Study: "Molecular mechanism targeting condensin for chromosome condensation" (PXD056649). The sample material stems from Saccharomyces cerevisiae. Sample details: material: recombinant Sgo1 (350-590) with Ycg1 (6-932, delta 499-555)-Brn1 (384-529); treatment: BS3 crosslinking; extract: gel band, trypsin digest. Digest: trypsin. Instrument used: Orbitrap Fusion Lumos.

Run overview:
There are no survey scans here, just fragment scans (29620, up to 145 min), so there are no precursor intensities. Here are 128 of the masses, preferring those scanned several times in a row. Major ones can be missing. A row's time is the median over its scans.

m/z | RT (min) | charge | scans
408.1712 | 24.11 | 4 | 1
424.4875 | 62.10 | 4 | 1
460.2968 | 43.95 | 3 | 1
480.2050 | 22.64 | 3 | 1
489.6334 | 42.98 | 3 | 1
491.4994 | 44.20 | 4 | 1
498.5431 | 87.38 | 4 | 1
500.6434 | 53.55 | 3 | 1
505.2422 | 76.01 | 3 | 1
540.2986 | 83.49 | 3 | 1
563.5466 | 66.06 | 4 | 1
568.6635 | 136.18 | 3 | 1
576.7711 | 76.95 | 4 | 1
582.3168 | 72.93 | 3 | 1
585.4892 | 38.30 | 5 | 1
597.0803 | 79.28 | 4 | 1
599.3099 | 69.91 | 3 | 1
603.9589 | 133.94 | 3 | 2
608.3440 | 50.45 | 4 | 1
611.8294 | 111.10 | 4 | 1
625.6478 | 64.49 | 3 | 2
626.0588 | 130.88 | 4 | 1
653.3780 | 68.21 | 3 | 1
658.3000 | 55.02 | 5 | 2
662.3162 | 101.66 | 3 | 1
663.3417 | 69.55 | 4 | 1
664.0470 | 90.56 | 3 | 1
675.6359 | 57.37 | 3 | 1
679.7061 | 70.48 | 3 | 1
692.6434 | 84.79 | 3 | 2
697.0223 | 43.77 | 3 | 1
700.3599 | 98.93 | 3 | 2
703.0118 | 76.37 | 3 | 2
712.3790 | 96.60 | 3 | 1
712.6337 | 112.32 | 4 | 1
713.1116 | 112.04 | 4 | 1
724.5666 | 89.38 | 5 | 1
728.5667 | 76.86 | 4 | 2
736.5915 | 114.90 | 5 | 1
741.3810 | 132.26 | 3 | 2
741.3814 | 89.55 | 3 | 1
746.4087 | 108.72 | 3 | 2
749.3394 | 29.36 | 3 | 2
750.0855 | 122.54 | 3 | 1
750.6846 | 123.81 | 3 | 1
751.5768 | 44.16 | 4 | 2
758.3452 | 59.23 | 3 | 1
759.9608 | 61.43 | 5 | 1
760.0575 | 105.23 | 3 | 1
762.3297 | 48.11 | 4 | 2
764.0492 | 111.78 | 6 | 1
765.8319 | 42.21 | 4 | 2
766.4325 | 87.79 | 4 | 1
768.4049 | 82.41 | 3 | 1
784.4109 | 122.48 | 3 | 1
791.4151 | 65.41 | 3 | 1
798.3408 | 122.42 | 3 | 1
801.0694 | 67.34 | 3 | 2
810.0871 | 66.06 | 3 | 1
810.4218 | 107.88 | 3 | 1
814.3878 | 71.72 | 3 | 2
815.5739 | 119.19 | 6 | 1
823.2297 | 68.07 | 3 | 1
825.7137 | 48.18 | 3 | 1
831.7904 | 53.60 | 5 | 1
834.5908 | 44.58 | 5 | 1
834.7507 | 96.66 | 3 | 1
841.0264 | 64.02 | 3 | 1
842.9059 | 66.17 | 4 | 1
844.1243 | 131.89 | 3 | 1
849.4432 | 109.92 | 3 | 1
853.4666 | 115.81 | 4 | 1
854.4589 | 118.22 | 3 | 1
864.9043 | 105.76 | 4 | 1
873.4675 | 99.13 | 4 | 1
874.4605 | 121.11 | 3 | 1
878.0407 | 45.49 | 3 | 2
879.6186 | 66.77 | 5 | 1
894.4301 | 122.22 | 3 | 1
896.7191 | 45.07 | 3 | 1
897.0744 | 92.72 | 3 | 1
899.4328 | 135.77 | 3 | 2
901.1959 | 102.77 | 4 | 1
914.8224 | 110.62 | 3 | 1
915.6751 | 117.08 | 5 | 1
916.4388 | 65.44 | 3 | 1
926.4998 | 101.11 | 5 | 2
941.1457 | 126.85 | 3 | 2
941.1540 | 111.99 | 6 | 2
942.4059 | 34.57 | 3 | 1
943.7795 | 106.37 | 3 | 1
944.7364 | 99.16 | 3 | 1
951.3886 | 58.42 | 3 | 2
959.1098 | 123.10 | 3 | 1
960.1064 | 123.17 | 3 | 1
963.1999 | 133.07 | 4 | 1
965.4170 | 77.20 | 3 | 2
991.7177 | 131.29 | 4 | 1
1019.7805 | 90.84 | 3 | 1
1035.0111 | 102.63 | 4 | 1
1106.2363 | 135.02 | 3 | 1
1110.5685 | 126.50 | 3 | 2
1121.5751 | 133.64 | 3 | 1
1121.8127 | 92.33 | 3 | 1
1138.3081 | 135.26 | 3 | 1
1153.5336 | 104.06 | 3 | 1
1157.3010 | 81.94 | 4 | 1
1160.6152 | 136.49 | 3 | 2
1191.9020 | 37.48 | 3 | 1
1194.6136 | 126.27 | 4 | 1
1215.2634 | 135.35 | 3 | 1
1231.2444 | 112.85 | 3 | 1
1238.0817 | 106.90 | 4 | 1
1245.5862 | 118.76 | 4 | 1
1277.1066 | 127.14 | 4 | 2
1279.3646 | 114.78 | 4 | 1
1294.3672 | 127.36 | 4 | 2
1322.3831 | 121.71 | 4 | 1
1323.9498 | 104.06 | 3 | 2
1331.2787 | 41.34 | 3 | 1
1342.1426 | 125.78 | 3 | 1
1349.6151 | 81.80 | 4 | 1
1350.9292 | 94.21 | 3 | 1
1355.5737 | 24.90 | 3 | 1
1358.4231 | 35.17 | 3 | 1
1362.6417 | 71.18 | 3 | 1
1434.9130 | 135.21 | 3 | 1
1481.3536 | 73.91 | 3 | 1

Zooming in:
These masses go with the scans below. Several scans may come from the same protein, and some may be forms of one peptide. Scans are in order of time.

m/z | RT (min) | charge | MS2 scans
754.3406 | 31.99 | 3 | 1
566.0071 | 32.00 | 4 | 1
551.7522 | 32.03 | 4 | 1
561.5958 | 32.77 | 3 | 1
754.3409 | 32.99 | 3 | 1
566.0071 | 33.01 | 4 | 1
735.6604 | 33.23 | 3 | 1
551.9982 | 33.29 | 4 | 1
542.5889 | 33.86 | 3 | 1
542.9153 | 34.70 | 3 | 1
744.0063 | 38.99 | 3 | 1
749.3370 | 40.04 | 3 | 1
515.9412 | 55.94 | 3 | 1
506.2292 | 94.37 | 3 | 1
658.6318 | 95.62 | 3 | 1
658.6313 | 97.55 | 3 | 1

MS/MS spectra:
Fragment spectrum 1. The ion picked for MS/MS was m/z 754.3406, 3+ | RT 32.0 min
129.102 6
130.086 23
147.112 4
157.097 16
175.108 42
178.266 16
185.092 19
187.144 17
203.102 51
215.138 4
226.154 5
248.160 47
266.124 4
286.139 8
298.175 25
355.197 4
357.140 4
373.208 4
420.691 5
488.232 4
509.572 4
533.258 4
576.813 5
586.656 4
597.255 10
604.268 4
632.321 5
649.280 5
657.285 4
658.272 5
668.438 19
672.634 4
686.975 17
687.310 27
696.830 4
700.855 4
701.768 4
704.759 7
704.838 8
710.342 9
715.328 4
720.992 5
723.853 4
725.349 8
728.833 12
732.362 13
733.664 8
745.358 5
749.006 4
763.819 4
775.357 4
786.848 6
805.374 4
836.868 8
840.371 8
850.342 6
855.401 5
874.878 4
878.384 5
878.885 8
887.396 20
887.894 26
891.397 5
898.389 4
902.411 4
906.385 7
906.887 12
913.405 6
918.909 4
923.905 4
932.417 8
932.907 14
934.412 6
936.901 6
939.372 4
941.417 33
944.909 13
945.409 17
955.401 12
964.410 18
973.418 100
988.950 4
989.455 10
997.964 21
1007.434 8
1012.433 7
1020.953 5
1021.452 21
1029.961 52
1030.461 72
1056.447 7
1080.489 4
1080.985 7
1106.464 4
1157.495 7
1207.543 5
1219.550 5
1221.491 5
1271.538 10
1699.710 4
Top candidate: TTIGDTTDK[Carbamidomethyl]NTTDDKSM[Oxidation]DTK
How sure: good
Protein: Condensin complex subunit 2 (BRN1, P38170)
Fragment ions: 147.112 = y1+, 248.160 = y2+, 597.255 = y5+, 725.349 = y6+, 840.371 = y7+, 420.691 = y7++, 955.401 = y8+, 1056.447 = y9+, 1157.495 = y10+, 1271.538 = y11+, 728.833 = y12++, 836.868 = y14++, 887.396 = y15++, 944.909 = y16++, 973.418 = y17++, 649.280 = y17+++, 1029.961 = y18++, 686.975 = y18+++, 1080.489 = y19++, 203.102 = b2+, 373.208 = b4+, 488.232 = b5+, 1007.434 = b18++, 129.102 = y1-H2O+, 130.086 = y1-NH3+, 533.258 = y5-CH4SO+, 1207.543 = y11-CH4SO+, 696.830 = y12-CH4SO++, 878.384 = y15-H2O++, 878.885 = y15-NH3++, 941.417 = y17-CH4SO++, 964.410 = y17-H2O++, 997.964 = y18-CH4SO++, 1020.953 = y18-H2O++, 1021.452 = y18-NH3++, 185.092 = b2-H2O+, 298.175 = b3-H2O+, 355.197 = b4-H2O+, 175.108 = a2+, 187.144 = int(TI-CO), 215.138 = int(TI), 286.139 = int(IGD), 687.310 = y18+++ iso1, 887.894 = y15++ iso1, 945.409 = y16++ iso1, 1030.461 = y18++ iso1, 1080.985 = y19++ iso1

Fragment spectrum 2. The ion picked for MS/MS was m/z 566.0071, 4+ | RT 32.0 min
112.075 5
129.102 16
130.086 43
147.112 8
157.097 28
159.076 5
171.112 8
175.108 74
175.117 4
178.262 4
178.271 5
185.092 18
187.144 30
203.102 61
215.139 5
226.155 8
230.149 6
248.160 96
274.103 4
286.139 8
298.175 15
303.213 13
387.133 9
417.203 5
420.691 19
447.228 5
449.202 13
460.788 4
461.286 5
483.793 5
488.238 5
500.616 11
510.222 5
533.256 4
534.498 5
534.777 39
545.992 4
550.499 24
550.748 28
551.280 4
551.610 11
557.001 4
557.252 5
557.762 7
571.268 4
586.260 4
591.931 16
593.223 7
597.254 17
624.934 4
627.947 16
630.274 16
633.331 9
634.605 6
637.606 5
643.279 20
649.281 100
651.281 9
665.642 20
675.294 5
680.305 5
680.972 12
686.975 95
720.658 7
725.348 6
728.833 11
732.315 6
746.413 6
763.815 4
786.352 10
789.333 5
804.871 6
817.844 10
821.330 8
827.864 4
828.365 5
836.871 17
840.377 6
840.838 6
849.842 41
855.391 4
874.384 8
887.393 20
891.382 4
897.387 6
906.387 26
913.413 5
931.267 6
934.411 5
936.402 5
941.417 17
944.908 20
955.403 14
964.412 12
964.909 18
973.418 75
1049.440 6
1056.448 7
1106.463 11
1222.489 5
Same neutral mass as scan 1, in a different charge state and at about the same time. The peaks in common include that scan's y9+, y12++, y14++, y15++, y16++, y17++, y17+++ and y18+++.
Top candidate: TTIGDTTDK[Carbamidomethyl]NTTDDKSM[Oxidation]DTK
How sure: fair
Protein: Condensin complex subunit 2 (BRN1, P38170), if the peptide is right
Fragment ions: 147.112 = y1+, 248.160 = y2+, 510.222 = y4+, 597.254 = y5+, 725.348 = y6+, 840.377 = y7+, 420.691 = y7++, 955.403 = y8+, 1056.448 = y9+, 728.833 = y12++, 786.352 = y13++, 836.871 = y14++, 887.393 = y15++, 591.931 = y15+++, 944.908 = y16++, 630.274 = y16+++, 973.418 = y17++, 649.281 = y17+++, 686.975 = y18+++, 720.658 = y19+++, 203.102 = b2+, 488.238 = b5+, 129.102 = y1-H2O+, 130.086 = y1-NH3+, 230.149 = y2-H2O+, 533.256 = y5-CH4SO+, 804.871 = y14-CH4SO++, 827.864 = y14-H2O++, 855.391 = y15-CH4SO++, 936.402 = y16-NH3++, 941.417 = y17-CH4SO++, 964.412 = y17-H2O++, 964.909 = y17-NH3++, 185.092 = b2-H2O+, 298.175 = b3-H2O+, 571.268 = b6-H2O+, 1049.440 = b19-NH3++, 175.108 = a2+, 171.112 = int(IG), 187.144 = int(TI-CO), 215.139 = int(TI), 274.103 = int(GDT), 286.139 = int(IGD), 828.365 = y14-H2O++ iso1

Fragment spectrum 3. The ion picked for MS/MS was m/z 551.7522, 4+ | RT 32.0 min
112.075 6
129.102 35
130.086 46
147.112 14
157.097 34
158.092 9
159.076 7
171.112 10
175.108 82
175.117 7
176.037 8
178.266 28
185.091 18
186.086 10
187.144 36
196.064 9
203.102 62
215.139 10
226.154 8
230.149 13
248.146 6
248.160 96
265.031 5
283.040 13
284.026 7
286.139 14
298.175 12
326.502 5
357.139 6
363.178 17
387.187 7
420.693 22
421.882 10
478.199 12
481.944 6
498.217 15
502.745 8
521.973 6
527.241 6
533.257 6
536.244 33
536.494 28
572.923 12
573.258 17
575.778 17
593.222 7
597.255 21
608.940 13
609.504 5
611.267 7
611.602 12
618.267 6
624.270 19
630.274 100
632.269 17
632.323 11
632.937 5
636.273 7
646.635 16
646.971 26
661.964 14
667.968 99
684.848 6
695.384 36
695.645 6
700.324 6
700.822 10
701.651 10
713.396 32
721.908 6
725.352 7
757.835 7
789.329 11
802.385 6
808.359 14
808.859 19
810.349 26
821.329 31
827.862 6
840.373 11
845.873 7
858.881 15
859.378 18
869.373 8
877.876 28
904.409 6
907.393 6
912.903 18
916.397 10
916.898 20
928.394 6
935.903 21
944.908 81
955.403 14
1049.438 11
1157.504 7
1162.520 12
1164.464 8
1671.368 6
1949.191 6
Compared with scan 1, this peptide measures about 57.02 Da lighter. Recurring here: scan 1's y1+, y2+, y5+, y6+, y7+, y7++, y8+ and y10+. Moved by the same mass, divided by the ion's charge: that scan's y12++ to 700.324, y14++ to 808.359, y15++ to 858.881, y16++ to 916.397, y17++ to 944.908.
Top candidate: TTIGDTTDKNTTDDKSM[Oxidation]DTK
How sure: firm
Protein: Condensin complex subunit 2 (BRN1, P38170)
Fragment ions: 147.112 = y1+, 248.160 = y2+, 597.255 = y5+, 725.352 = y6+, 363.178 = y6++, 840.373 = y7+, 420.693 = y7++, 955.403 = y8+, 1157.504 = y10+, 636.273 = y11++, 700.324 = y12++, 757.835 = y13++, 808.359 = y14++, 858.881 = y15++, 572.923 = y15+++, 916.397 = y16++, 611.267 = y16+++, 944.908 = y17++, 630.274 = y17+++, 667.968 = y18+++, 701.651 = y19+++, 203.102 = b2+, 129.102 = y1-H2O+, 130.086 = y1-NH3+, 230.149 = y2-H2O+, 533.257 = y5-CH4SO+, 907.393 = y16-H2O++, 912.903 = y17-CH4SO++, 935.903 = y17-H2O++, 185.091 = b2-H2O+, 298.175 = b3-H2O+, 175.108 = a2+, 171.112 = int(IG), 187.144 = int(TI-CO), 215.139 = int(TI), 286.139 = int(IGD), 387.187 = int(TIGD), 478.199 = int(DKSM[Oxidation]), 573.258 = y15+++ iso1, 611.602 = y16+++ iso1, 808.859 = y14++ iso1, 859.378 = y15++ iso1, 916.898 = y16++ iso1

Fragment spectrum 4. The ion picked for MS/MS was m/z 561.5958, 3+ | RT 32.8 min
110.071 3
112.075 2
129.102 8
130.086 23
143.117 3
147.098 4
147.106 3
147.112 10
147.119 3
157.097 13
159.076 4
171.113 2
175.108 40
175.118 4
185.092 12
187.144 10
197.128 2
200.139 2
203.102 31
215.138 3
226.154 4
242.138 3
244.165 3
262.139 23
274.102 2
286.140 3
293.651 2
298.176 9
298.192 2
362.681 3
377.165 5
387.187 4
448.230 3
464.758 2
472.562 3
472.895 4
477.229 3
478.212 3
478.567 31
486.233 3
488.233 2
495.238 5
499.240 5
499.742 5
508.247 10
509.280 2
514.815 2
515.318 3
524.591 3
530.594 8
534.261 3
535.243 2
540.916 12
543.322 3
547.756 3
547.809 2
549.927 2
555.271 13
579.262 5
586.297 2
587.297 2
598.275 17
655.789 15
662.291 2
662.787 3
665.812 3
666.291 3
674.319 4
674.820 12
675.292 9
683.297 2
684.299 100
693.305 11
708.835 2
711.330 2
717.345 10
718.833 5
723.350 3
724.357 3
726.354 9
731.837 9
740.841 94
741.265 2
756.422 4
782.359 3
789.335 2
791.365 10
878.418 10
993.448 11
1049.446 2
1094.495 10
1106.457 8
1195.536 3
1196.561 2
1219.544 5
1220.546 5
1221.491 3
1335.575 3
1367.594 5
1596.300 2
Relative to scan 1, this peptide measures about 578.23 Da lighter. The peaks in common include scan 1's b2+, b5+ and y1+. Moved by the same mass: that scan's y7+ to 262.139 (y2+ here), y8+ to 377.165 (y3+ here), y9+ to 478.212 (y4+ here), y10+ to 579.262 (y5+ here), y11+ to 693.305 (y6+ here).
Top candidate: TTIGDTTDK[Carbamidomethyl]NTTDDK
How sure: good
Protein: Condensin complex subunit 2 (BRN1, P38170)
Fragment ions: 147.112 = y1+, 262.139 = y2+, 377.165 = y3+, 478.212 = y4+, 579.262 = y5+, 693.305 = y6+, 878.418 = y7+, 993.448 = y8+, 1094.495 = y9+, 547.756 = y9++, 1195.536 = y10+, 598.275 = y10++, 655.789 = y11++, 1367.594 = y12+, 684.299 = y12++, 740.841 = y13++, 791.365 = y14++, 203.102 = b2+, 488.233 = b5+, 129.102 = y1-H2O+, 130.086 = y1-NH3+, 675.292 = y6-H2O+, 731.837 = y13-H2O++, 782.359 = y14-H2O++, 185.092 = b2-H2O+, 298.176 = b3-H2O+, 175.108 = a2+, 143.117 = int(IG-CO), 171.113 = int(IG), 187.144 = int(TI-CO), 197.128 = int(TI-H2O), 215.138 = int(TI), 274.102 = int(GDT), 286.140 = int(IGD), 387.187 = int(TIGD)

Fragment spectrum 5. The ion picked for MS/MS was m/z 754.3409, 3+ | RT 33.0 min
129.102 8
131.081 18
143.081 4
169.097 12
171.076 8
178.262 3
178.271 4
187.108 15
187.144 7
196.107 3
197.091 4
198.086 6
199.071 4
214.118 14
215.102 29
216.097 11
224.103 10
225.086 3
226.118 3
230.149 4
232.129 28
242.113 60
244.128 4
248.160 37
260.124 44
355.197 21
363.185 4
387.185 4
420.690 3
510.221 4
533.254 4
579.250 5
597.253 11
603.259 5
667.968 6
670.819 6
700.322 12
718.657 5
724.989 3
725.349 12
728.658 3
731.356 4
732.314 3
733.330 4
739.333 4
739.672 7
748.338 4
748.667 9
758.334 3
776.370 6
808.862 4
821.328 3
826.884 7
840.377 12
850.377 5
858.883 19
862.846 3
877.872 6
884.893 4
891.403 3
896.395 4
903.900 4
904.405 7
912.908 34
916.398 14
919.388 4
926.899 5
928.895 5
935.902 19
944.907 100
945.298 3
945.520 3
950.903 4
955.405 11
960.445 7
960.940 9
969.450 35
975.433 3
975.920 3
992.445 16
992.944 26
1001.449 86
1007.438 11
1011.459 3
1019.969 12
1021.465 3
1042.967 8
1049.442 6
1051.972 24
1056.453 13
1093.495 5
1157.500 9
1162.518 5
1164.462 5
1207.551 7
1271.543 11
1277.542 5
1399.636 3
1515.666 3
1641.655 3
Top candidate: unidentified

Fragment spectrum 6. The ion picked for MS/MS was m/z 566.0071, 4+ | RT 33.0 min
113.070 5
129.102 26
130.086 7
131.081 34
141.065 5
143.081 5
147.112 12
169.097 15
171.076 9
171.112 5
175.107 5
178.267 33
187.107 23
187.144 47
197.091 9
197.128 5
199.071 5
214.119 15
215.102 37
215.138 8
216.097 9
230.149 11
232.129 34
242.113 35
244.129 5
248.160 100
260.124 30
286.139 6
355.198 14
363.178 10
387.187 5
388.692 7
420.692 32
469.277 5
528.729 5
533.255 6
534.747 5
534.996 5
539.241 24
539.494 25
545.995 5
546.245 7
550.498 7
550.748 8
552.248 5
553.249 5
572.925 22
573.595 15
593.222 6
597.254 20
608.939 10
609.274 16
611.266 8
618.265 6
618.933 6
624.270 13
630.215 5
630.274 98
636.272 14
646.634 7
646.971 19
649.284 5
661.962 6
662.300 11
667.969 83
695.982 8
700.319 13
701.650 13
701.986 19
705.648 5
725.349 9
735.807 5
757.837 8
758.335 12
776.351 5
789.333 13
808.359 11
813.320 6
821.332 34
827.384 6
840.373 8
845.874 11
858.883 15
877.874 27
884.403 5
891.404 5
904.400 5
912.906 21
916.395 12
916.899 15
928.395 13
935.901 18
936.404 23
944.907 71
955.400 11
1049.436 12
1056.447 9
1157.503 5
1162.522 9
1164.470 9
Top candidate: unassigned

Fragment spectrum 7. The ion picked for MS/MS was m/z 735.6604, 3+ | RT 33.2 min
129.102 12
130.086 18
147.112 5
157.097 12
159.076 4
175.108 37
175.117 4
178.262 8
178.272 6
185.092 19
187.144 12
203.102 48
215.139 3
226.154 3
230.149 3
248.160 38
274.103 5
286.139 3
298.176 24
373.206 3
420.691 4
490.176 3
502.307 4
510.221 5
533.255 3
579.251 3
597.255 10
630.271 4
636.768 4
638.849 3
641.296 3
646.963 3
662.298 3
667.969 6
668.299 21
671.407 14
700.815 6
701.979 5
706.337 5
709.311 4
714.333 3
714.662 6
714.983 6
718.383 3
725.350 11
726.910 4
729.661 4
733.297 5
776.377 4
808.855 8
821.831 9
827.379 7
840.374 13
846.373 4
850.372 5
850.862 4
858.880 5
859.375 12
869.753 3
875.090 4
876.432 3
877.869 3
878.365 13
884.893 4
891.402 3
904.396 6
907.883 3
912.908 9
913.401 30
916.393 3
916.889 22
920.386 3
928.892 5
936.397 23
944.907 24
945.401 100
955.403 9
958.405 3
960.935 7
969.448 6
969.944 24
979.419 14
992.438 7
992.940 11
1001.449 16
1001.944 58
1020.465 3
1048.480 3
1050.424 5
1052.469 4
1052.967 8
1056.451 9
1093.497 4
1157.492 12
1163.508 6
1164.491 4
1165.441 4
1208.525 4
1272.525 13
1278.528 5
Compared with scan 3, the neutral mass is about 0.98 Da heavier. Shared peaks include scan 3's y1+, y2+, y5+, y6+, y7+, y7++, y8+ and y10+. Shifted by that mass, divided by the ion's charge: that scan's y11++ to 636.768, y12++ to 700.815, y14++ to 808.855, y15++ to 859.375, y16++ to 916.889.
Top candidate: TTIGDTTDKN[Deamidated]TTDDKSM[Oxidation]DTK
How sure: firm
Protein: Condensin complex subunit 2 (BRN1, P38170)
Fragment ions: 147.112 = y1+, 248.160 = y2+, 510.221 = y4+, 597.255 = y5+, 725.350 = y6+, 840.374 = y7+, 420.691 = y7++, 955.403 = y8+, 1056.451 = y9+, 1157.492 = y10+, 579.251 = y10++, 1272.525 = y11+, 636.768 = y11++, 700.815 = y12++, 808.855 = y14++, 859.375 = y15++, 916.889 = y16++, 945.401 = y17++, 1001.944 = y18++, 668.299 = y18+++, 1052.469 = y19++, 701.979 = y19+++, 203.102 = b2+, 373.206 = b4+, 1048.480 = b10+, 979.419 = b18++, 129.102 = y1-H2O+, 130.086 = y1-NH3+, 230.149 = y2-H2O+, 533.255 = y5-CH4SO+, 776.377 = y7-CH4SO+, 891.402 = y8-CH4SO+, 1093.497 = y10-CH4SO+, 1208.525 = y11-CH4SO+, 827.379 = y15-CH4SO++, 850.372 = y15-H2O++, 850.862 = y15-NH3++, 884.893 = y16-CH4SO++, 907.883 = y16-H2O++, 913.401 = y17-CH4SO++, 936.397 = y17-H2O++, 969.944 = y18-CH4SO++, 992.940 = y18-H2O++, 1020.465 = y19-CH4SO++, 185.092 = b2-H2O+, 298.176 = b3-H2O+, 175.108 = a2+, 714.333 = p-CH4SO+++, 729.661 = p-H2O+++, 187.144 = int(TI-CO), 215.139 = int(TI), 274.103 = int(GDT), 286.139 = int(IGD), 714.662 = p-CH4SO+++ iso1, 1052.967 = y19++ iso1

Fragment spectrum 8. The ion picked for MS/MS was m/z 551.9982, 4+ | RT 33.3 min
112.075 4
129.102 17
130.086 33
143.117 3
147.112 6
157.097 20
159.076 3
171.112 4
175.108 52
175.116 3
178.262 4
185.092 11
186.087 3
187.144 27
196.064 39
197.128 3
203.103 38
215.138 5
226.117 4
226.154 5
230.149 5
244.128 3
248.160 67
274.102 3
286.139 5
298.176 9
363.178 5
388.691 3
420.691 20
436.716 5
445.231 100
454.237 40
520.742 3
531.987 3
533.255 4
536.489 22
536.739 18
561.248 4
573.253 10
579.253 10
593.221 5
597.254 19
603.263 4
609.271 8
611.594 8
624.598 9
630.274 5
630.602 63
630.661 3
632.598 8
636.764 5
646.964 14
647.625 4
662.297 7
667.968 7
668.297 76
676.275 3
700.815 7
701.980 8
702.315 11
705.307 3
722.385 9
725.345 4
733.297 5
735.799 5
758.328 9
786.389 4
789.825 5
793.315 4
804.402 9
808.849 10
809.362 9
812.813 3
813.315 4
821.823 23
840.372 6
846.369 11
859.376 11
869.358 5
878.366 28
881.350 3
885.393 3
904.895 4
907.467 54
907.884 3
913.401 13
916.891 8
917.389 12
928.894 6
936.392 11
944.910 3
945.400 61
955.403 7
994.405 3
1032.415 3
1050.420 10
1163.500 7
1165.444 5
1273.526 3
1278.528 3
The same neutral mass as scan 7, at another charge and at about the same time. The peaks in common include that scan's y11++, y12++, y14++, y15++, y16++, y17++, y18+++ and y19+++.
Top candidate: TTIGDTTDKN[Deamidated]TTDDKSM[Oxidation]DTK
How sure: firm
Protein: Condensin complex subunit 2 (BRN1, P38170)
Fragment ions: 147.112 = y1+, 248.160 = y2+, 597.254 = y5+, 725.345 = y6+, 363.178 = y6++, 840.372 = y7+, 420.691 = y7++, 955.403 = y8+, 579.253 = y10++, 636.764 = y11++, 700.815 = y12++, 758.328 = y13++, 808.849 = y14++, 859.376 = y15++, 573.253 = y15+++, 916.891 = y16++, 611.594 = y16+++, 945.400 = y17++, 630.602 = y17+++, 668.297 = y18+++, 701.980 = y19+++, 203.103 = b2+, 129.102 = y1-H2O+, 130.086 = y1-NH3+, 230.149 = y2-H2O+, 533.255 = y5-CH4SO+, 388.691 = y7-CH4SO++, 907.884 = y16-H2O++, 913.401 = y17-CH4SO++, 936.392 = y17-H2O++, 185.092 = b2-H2O+, 298.176 = b3-H2O+, 175.108 = a2+, 143.117 = int(IG-CO), 171.112 = int(IG), 187.144 = int(TI-CO), 197.128 = int(TI-H2O), 215.138 = int(TI), 244.128 = int(DK), 274.102 = int(GDT), 286.139 = int(IGD), 702.315 = y19+++ iso1, 917.389 = y16++ iso1

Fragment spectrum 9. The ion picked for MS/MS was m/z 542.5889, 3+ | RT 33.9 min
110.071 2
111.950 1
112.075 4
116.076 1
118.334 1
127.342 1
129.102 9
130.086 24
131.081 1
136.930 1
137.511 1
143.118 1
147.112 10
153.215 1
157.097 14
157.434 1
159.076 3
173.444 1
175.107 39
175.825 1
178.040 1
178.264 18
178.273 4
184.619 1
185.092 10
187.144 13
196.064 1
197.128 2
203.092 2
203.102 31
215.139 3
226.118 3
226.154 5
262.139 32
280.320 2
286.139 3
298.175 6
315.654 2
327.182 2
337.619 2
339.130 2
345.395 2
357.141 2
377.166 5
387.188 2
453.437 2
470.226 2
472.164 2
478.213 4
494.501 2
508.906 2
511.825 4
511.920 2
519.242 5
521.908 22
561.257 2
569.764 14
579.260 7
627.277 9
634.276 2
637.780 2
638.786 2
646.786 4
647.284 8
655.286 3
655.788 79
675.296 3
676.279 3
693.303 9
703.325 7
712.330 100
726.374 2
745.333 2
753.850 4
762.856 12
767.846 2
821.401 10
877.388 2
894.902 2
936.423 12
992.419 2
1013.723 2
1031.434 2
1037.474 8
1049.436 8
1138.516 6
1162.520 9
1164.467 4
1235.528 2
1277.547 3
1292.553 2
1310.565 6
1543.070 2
Relative to scan 4, the neutral mass is about 57.02 Da lighter. The peaks in common include scan 4's b2+, y1+, y2+, y3+, y4+, y5+ and y6+. Moved by the same mass, divided by the ion's charge: that scan's y7+ to 821.401, y8+ to 936.423, y9+ to 1037.474, y9++ to 519.242, y10+ to 1138.516.
Top candidate: TTIGDTTDKNTTDDK
How sure: firm
Protein: Condensin complex subunit 2 (BRN1, P38170)
Fragment ions: 147.112 = y1+, 262.139 = y2+, 377.166 = y3+, 478.213 = y4+, 579.260 = y5+, 693.303 = y6+, 821.401 = y7+, 936.423 = y8+, 1037.474 = y9+, 519.242 = y9++, 1138.516 = y10+, 569.764 = y10++, 627.277 = y11++, 1310.565 = y12+, 655.788 = y12++, 712.330 = y13++, 762.856 = y14++, 508.906 = y14+++, 203.102 = b2+, 129.102 = y1-H2O+, 130.086 = y1-NH3+, 561.257 = y5-H2O+, 675.296 = y6-H2O+, 676.279 = y6-NH3+, 1235.528 = y11-H2O+, 1292.553 = y12-H2O+, 646.786 = y12-H2O++, 703.325 = y13-H2O++, 753.850 = y14-H2O++, 185.092 = b2-H2O+, 298.175 = b3-H2O+, 470.226 = b5-H2O+, 175.107 = a2+, 187.144 = int(TI-CO), 197.128 = int(TI-H2O), 215.139 = int(TI), 286.139 = int(IGD), 387.188 = int(TIGD)

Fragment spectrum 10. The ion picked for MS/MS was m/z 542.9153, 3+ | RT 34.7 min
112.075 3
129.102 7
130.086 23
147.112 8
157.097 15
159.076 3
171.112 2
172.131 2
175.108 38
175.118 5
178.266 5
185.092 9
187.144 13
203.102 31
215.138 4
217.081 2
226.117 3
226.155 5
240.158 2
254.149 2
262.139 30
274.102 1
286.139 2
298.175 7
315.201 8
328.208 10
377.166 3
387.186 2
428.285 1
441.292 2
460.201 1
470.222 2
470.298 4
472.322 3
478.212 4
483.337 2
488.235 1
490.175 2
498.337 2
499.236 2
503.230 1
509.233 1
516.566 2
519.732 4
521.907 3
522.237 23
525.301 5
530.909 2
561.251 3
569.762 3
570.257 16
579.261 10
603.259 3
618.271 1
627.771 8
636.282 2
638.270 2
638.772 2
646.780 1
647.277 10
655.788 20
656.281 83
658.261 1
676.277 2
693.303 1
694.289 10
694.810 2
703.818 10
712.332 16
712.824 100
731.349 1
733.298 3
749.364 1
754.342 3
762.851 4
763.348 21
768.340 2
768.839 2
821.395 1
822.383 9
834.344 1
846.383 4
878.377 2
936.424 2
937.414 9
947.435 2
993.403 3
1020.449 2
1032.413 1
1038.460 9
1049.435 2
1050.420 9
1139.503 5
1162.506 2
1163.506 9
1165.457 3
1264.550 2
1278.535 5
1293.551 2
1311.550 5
Compared with scan 9, the neutral mass is about 0.98 Da heavier. The peaks in common include that scan's b2+, y1+, y2+, y3+, y4+ and y5+. Shifted by that mass, divided by the ion's charge: that scan's y6+ to 694.289, y7+ to 822.383, y8+ to 937.414, y9+ to 1038.460, y9++ to 519.732.
Top candidate: TTIGDTTDKN[Deamidated]TTDDK
How sure: firm
Protein: Condensin complex subunit 2 (BRN1, P38170)
Fragment ions: 147.112 = y1+, 262.139 = y2+, 377.166 = y3+, 478.212 = y4+, 579.261 = y5+, 694.289 = y6+, 822.383 = y7+, 937.414 = y8+, 1038.460 = y9+, 519.732 = y9++, 1139.503 = y10+, 570.257 = y10++, 627.771 = y11++, 1311.550 = y12+, 656.281 = y12++, 712.824 = y13++, 763.348 = y14++, 509.233 = y14+++, 203.102 = b2+, 488.235 = b5+, 129.102 = y1-H2O+, 130.086 = y1-NH3+, 460.201 = y4-H2O+, 561.251 = y5-H2O+, 676.277 = y6-H2O+, 1020.449 = y9-H2O+, 1293.551 = y12-H2O+, 647.277 = y12-H2O++, 703.818 = y13-H2O++, 754.342 = y14-H2O++, 185.092 = b2-H2O+, 298.175 = b3-H2O+, 470.222 = b5-H2O+, 175.108 = a2+, 171.112 = int(IG), 187.144 = int(TI-CO), 215.138 = int(TI), 217.081 = int(DT), 274.102 = int(GDT), 286.139 = int(IGD), 387.186 = int(TIGD)

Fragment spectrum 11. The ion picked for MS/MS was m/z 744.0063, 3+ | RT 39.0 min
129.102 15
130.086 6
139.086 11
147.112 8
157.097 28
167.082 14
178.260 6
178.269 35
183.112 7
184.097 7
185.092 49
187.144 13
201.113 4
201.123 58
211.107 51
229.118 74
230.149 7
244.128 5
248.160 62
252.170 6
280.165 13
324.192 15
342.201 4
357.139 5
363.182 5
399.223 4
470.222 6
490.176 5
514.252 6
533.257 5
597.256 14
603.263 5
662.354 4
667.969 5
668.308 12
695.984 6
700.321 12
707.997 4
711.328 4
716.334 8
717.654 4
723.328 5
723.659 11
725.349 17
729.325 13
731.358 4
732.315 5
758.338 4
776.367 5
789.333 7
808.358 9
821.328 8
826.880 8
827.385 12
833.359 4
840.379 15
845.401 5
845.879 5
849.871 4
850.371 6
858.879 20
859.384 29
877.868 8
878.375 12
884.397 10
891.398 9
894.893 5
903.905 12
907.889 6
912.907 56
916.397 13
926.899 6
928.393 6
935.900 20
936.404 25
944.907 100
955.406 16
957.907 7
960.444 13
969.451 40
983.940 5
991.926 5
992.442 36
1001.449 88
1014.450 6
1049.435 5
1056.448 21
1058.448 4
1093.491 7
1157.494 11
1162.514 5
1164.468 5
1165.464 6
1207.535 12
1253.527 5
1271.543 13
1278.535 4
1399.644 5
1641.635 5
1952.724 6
Against scan 3, this peptide measures about 26.02 Da heavier. Shared peaks include that scan's y8+, y10+, y12++, y14++, y15++, y16++, y17++ and y18+++. Moved by the same mass: scan 3's b2+ to 229.118.
Top candidate: [Delta:H(2)C(2)]-TTIGDTTDKNTTDDKSM[Oxidation]DTK
How sure: good
Protein: Condensin complex subunit 2 (BRN1, P38170)
Fragment ions: 147.112 = y1+, 248.160 = y2+, 363.182 = y3+, 597.256 = y5+, 725.349 = y6+, 840.379 = y7+, 955.406 = y8+, 1056.448 = y9+, 1157.494 = y10+, 1271.543 = y11+, 1399.644 = y12+, 700.321 = y12++, 808.358 = y14++, 858.879 = y15++, 916.397 = y16++, 944.907 = y17++, 1001.449 = y18++, 667.969 = y18+++, 229.118 = b2+, 342.201 = b3+, 399.223 = b4+, 514.252 = b5+, 991.926 = b18++, 129.102 = y1-H2O+, 130.086 = y1-NH3+, 230.149 = y2-H2O+, 533.257 = y5-CH4SO+, 891.398 = y8-CH4SO+, 1207.535 = y11-CH4SO+, 1253.527 = y11-H2O+, 826.880 = y15-CH4SO++, 849.871 = y15-H2O++, 850.371 = y15-NH3++, 884.397 = y16-CH4SO++, 907.889 = y16-NH3++, 912.907 = y17-CH4SO++, 935.900 = y17-H2O++, 936.404 = y17-NH3++, 969.451 = y18-CH4SO++, 992.442 = y18-H2O++, 211.107 = b2-H2O+, 324.192 = b3-H2O+, 201.123 = a2+, 244.128 = int(DK), 827.385 = y15-CH4SO++ iso1, 859.384 = y15++ iso1

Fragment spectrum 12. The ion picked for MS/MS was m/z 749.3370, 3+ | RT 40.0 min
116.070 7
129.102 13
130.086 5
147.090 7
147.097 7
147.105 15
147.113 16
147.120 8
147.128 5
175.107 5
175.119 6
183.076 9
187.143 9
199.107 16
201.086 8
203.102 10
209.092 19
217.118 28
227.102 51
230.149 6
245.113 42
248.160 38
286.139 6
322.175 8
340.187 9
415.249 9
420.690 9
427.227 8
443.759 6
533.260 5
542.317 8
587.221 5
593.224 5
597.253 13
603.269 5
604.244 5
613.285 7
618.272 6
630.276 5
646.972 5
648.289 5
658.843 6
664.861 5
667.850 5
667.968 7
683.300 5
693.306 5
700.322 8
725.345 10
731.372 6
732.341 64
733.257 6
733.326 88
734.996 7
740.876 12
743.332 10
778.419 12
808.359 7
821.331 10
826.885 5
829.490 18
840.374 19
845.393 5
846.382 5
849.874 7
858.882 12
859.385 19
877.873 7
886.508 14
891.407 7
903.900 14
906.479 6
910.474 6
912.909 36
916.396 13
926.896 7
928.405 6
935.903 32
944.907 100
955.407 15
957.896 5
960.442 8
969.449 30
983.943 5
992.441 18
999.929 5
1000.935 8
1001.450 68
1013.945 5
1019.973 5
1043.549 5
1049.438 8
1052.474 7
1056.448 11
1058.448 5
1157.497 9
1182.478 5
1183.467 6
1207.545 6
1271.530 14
Compared with scan 3, the neutral mass is about 42.01 Da heavier. Recurring here: scan 3's y10+, y12++, y14++, y15++, y16++, y17++, y17+++ and y18+++. Moved by the same mass: that scan's b2+ to 245.113.
Top candidate: [Acetyl]-TTIGDTTDKNTTDDKSM[Oxidation]DTK
How sure: fair
Protein: Condensin complex subunit 2 (BRN1, P38170), if the peptide is right
Fragment ions: 147.113 = y1+, 248.160 = y2+, 597.253 = y5+, 725.345 = y6+, 840.374 = y7+, 420.690 = y7++, 955.407 = y8+, 1056.448 = y9+, 1157.497 = y10+, 1271.530 = y11+, 700.322 = y12++, 808.359 = y14++, 858.882 = y15++, 916.396 = y16++, 944.907 = y17++, 630.276 = y17+++, 1001.450 = y18++, 667.968 = y18+++, 245.113 = b2+, 732.341 = b7+, 999.929 = b18++, 129.102 = y1-H2O+, 130.086 = y1-NH3+, 230.149 = y2-H2O+, 533.260 = y5-CH4SO+, 891.407 = y8-CH4SO+, 1207.545 = y11-CH4SO+, 826.885 = y15-CH4SO++, 849.874 = y15-H2O++, 912.909 = y17-CH4SO++, 935.903 = y17-H2O++, 969.449 = y18-CH4SO++, 992.441 = y18-H2O++, 227.102 = b2-H2O+, 340.187 = b3-H2O+, 613.285 = b6-H2O+, 116.070 = a1+, 217.118 = a2+, 743.332 = p-H2O+++, 175.107 = int(TT-CO), 203.102 = int(TT), 286.139 = int(IGD), 859.385 = y15++ iso1

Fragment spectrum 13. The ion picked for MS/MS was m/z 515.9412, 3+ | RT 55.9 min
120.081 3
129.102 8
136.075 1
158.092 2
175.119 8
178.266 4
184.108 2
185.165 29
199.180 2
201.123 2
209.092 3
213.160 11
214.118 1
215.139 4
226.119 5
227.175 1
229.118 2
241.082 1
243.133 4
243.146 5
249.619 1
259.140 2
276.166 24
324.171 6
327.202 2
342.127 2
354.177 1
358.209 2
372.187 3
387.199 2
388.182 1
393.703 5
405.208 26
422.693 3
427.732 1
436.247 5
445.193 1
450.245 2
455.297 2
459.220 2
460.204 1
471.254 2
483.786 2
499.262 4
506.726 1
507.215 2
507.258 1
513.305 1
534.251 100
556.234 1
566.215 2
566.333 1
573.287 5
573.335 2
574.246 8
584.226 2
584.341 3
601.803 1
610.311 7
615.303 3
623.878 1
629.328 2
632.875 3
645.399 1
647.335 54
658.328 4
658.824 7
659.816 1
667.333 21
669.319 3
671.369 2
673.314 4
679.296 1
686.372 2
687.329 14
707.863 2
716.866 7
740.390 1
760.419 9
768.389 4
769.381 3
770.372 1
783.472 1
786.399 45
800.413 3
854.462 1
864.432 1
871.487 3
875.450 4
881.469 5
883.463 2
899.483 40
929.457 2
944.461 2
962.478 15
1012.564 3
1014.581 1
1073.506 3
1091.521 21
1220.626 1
Top candidate: LVNKESDLLEETR
How sure: firm
Protein: Condensin complex subunit 2 (BRN1, P38170)
Fragment ions: 175.119 = y1+, 276.166 = y2+, 405.208 = y3+, 534.251 = y4+, 647.335 = y5+, 324.171 = y5++, 760.419 = y6+, 875.450 = y7+, 962.478 = y8+, 1091.521 = y9+, 610.311 = y10++, 667.333 = y11++, 716.866 = y12++, 213.160 = b2+, 327.202 = b3+, 455.297 = b4+, 584.341 = b5+, 671.369 = b6+, 786.399 = b7+, 393.703 = b7++, 899.483 = b8+, 450.245 = b8++, 1012.564 = b9+, 158.092 = y1-NH3+, 259.140 = y2-NH3+, 387.199 = y3-H2O+, 388.182 = y3-NH3+, 629.328 = y5-H2O+, 944.461 = y8-H2O+, 1073.506 = y9-H2O+, 601.803 = y10-NH3++, 658.328 = y11-H2O++, 658.824 = y11-NH3++, 707.863 = y12-H2O++, 566.333 = b5-H2O+, 768.389 = b7-H2O+, 881.469 = b8-H2O+, 185.165 = a2+, 871.487 = a8+, 199.180 = int(LL-CO), 201.123 = int(DL-CO), 214.118 = int(VN), 215.139 = int(LE-CO), 227.175 = int(LL), 229.118 = int(DL), 243.133 = int(LE), 243.146 = int(NK), 354.177 = int(NKE-H2O), 372.187 = int(NKE), 445.193 = int(ESDL), 459.220 = int(NKES), 460.204 = int(KESD), 471.254 = int(VNKE)

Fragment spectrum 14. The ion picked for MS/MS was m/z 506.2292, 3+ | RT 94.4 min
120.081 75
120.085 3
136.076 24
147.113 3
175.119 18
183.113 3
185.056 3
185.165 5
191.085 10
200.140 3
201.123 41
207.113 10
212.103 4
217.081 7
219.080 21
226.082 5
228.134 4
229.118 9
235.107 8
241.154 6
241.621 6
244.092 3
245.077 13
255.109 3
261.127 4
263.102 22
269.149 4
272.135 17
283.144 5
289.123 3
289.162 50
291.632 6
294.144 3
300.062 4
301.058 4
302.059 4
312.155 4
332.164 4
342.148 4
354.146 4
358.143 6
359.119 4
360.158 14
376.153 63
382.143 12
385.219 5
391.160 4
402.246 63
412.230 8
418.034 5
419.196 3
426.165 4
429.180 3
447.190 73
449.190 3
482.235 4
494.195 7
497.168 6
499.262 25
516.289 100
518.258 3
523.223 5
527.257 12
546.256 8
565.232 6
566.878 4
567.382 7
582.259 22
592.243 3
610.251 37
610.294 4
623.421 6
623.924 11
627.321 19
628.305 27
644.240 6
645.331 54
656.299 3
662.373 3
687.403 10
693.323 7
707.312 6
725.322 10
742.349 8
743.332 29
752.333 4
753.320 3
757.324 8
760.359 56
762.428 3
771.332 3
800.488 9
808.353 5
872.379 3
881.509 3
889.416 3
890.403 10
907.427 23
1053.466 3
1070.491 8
Top candidate: DLM[Oxidation]AYFDENLNR
How sure: firm
Protein: Condensin complex subunit 2 (BRN1, P38170)
Fragment ions: 175.119 = y1+, 289.162 = y2+, 402.246 = y3+, 516.289 = y4+, 645.331 = y5+, 760.359 = y6+, 907.427 = y7+, 1070.491 = y8+, 229.118 = b2+, 376.153 = b3+, 447.190 = b4+, 610.251 = b5+, 757.324 = b6+, 272.135 = y2-NH3+, 385.219 = y3-NH3+, 499.262 = y4-NH3+, 627.321 = y5-H2O+, 628.305 = y5-NH3+, 742.349 = y6-H2O+, 743.332 = y6-NH3+, 889.416 = y7-H2O+, 890.403 = y7-NH3+, 1053.466 = y8-NH3+, 312.155 = b3-CH4SO+, 358.143 = b3-H2O+, 429.180 = b4-H2O+, 546.256 = b5-CH4SO+, 592.243 = b5-H2O+, 693.323 = b6-CH4SO+, 808.353 = b7-CH4SO+, 201.123 = a2+, 419.196 = a4+, 582.259 = a5+, 191.085 = int(M[Oxidation]A-CO), 200.140 = int(NL-CO), 207.113 = int(AY-CO), 217.081 = int(DE-CO), 219.080 = int(M[Oxidation]A), 226.082 = int(EN-H2O), 228.134 = int(NL), 235.107 = int(AY), 244.092 = int(EN), 245.077 = int(DE), 261.127 = int(LM[Oxidation]), 263.102 = int(FD), 332.164 = int(LM[Oxidation]A), 359.119 = int(DEN), 382.143 = int(M[Oxidation]AY), 426.165 = int(YFD), 120.081 = imm. F, 136.076 = imm. Y

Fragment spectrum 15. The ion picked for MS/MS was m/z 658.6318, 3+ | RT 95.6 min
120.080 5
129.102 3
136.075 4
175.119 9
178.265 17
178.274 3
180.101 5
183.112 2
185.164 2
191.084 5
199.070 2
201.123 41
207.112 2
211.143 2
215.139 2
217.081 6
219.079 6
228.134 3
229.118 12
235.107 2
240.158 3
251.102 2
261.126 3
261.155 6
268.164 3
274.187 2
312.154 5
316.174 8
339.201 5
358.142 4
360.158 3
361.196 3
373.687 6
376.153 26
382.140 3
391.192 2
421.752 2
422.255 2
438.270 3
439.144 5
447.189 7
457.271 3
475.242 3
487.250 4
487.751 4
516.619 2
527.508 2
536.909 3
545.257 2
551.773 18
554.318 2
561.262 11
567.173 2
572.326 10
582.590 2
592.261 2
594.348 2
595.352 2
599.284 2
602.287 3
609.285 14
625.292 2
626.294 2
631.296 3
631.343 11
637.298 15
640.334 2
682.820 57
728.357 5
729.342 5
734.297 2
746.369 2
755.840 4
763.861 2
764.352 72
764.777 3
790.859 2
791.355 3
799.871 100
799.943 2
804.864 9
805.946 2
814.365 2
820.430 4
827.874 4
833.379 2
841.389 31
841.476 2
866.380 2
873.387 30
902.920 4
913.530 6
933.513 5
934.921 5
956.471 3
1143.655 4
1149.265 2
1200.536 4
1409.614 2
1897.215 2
Compared with scan 14, this peptide measures about 457.21 Da heavier. Recurring here: scan 14's b2+, b3+, b4+ and y1+. Shifted by that mass: that scan's y2+ to 746.369 (y5+ here).
Top candidate: DLM[Oxidation]AYFDENLN[Deamidated]RNWR
How sure: firm
Protein: Condensin complex subunit 2 (BRN1, P38170)
Fragment ions: 175.119 = y1+, 361.196 = y2+, 475.242 = y3+, 631.343 = y4+, 316.174 = y4++, 746.369 = y5+, 373.687 = y5++, 487.250 = y7++, 551.773 = y8++, 609.285 = y9++, 682.820 = y10++, 764.352 = y11++, 799.871 = y12++, 873.387 = y13++, 582.590 = y13+++, 229.118 = b2+, 376.153 = b3+, 447.189 = b4+, 729.342 = y5-NH3+, 956.471 = y7-NH3+, 1200.536 = y9-NH3+, 755.840 = y11-NH3++, 790.859 = y12-H2O++, 791.355 = y12-NH3++, 841.389 = y13-CH4SO++, 312.154 = b3-CH4SO+, 358.142 = b3-H2O+, 201.123 = a2+, 637.298 = p-CH4SO+++, 191.084 = int(M[Oxidation]A-CO), 207.112 = int(AY-CO), 219.079 = int(M[Oxidation]A), 228.134 = int(NL), 235.107 = int(AY), 261.126 = int(LM[Oxidation]), 382.140 = int(M[Oxidation]AY), 120.080 = imm. F, 136.075 = imm. Y, 487.751 = y7++ iso1

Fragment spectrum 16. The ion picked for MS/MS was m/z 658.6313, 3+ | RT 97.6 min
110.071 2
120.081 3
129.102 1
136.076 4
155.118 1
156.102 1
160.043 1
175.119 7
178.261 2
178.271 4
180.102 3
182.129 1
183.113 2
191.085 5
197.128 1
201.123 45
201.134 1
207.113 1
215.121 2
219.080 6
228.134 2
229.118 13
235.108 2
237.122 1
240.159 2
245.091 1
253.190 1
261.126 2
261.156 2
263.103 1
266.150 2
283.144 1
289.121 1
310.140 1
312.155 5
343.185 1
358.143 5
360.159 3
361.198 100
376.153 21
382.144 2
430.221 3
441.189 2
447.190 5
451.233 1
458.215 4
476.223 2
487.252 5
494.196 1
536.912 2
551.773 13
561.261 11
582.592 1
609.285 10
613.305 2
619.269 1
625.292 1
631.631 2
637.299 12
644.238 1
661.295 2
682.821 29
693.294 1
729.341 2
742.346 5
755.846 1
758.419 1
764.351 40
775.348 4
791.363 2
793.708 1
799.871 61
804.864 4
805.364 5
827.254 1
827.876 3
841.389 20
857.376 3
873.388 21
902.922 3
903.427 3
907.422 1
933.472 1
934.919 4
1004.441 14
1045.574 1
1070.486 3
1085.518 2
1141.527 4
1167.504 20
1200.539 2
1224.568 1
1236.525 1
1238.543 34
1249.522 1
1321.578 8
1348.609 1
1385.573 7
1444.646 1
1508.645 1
Same precursor as scan 15, but 2 min later. A modification may sit on another residue here, which would move the fragments between the two sites. The peaks in common include scan 15's y7++, y8++, y9++, y10++, y11++, y12++, y13++ and y13+++.
Top candidate: DLM[Oxidation]AYFDENLNRN[Deamidated]WR
How sure: firm
Protein: Condensin complex subunit 2 (BRN1, P38170)
Fragment ions: 175.119 = y1+, 361.198 = y2+, 476.223 = y3+, 487.252 = y7++, 551.773 = y8++, 609.285 = y9++, 682.821 = y10++, 764.351 = y11++, 799.871 = y12++, 873.388 = y13++, 582.592 = y13+++, 229.118 = b2+, 376.153 = b3+, 447.190 = b4+, 343.185 = y2-H2O+, 458.215 = y3-H2O+, 729.341 = y5-NH3+, 1085.518 = y8-NH3+, 1200.539 = y9-NH3+, 755.846 = y11-NH3++, 791.363 = y12-NH3++, 841.389 = y13-CH4SO++, 312.155 = b3-CH4SO+, 358.143 = b3-H2O+, 201.123 = a2+, 637.299 = p-CH4SO+++, 191.085 = int(M[Oxidation]A-CO), 207.113 = int(AY-CO), 219.080 = int(M[Oxidation]A), 228.134 = int(NL), 235.108 = int(AY), 261.126 = int(LM[Oxidation]), 263.103 = int(FD), 382.144 = int(M[Oxidation]AY), 120.081 = imm. F, 136.076 = imm. Y

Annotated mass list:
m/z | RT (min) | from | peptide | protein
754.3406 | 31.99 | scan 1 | TTIGDTTDK[Carbamidomethyl]NTTDDKSM[Oxidation]DTK | BRN1
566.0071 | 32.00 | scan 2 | TTIGDTTDK[Carbamidomethyl]NTTDDKSM[Oxidation]DTK (uncertain) | BRN1, if the peptide is right
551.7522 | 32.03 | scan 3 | TTIGDTTDKNTTDDKSM[Oxidation]DTK | BRN1
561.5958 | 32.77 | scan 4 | TTIGDTTDK[Carbamidomethyl]NTTDDK | BRN1
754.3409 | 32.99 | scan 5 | not assigned | -
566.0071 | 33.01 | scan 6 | not assigned | -
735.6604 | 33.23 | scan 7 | TTIGDTTDKN[Deamidated]TTDDKSM[Oxidation]DTK | BRN1
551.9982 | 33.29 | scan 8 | TTIGDTTDKN[Deamidated]TTDDKSM[Oxidation]DTK | BRN1
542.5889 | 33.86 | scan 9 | TTIGDTTDKNTTDDK | BRN1
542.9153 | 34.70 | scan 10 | TTIGDTTDKN[Deamidated]TTDDK | BRN1
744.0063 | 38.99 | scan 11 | [Delta:H(2)C(2)]-TTIGDTTDKNTTDDKSM[Oxidation]DTK | BRN1
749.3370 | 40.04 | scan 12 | [Acetyl]-TTIGDTTDKNTTDDKSM[Oxidation]DTK (uncertain) | BRN1, if the peptide is right
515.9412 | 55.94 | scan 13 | LVNKESDLLEETR | BRN1
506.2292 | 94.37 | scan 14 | DLM[Oxidation]AYFDENLNR | BRN1
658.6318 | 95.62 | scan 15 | DLM[Oxidation]AYFDENLN[Deamidated]RNWR | BRN1
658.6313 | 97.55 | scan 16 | DLM[Oxidation]AYFDENLNRN[Deamidated]WR | BRN1

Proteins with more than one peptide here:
- Scans 1, 3, 4, 7, 8, 9, 10, 11, 13, 14, 15 and 16: 5 peptides of Condensin complex subunit 2 (BRN1, P38170). These scans cover residues 389-403 and 418-450 of its 754 residues. Scans 2 and 12 may belong here too.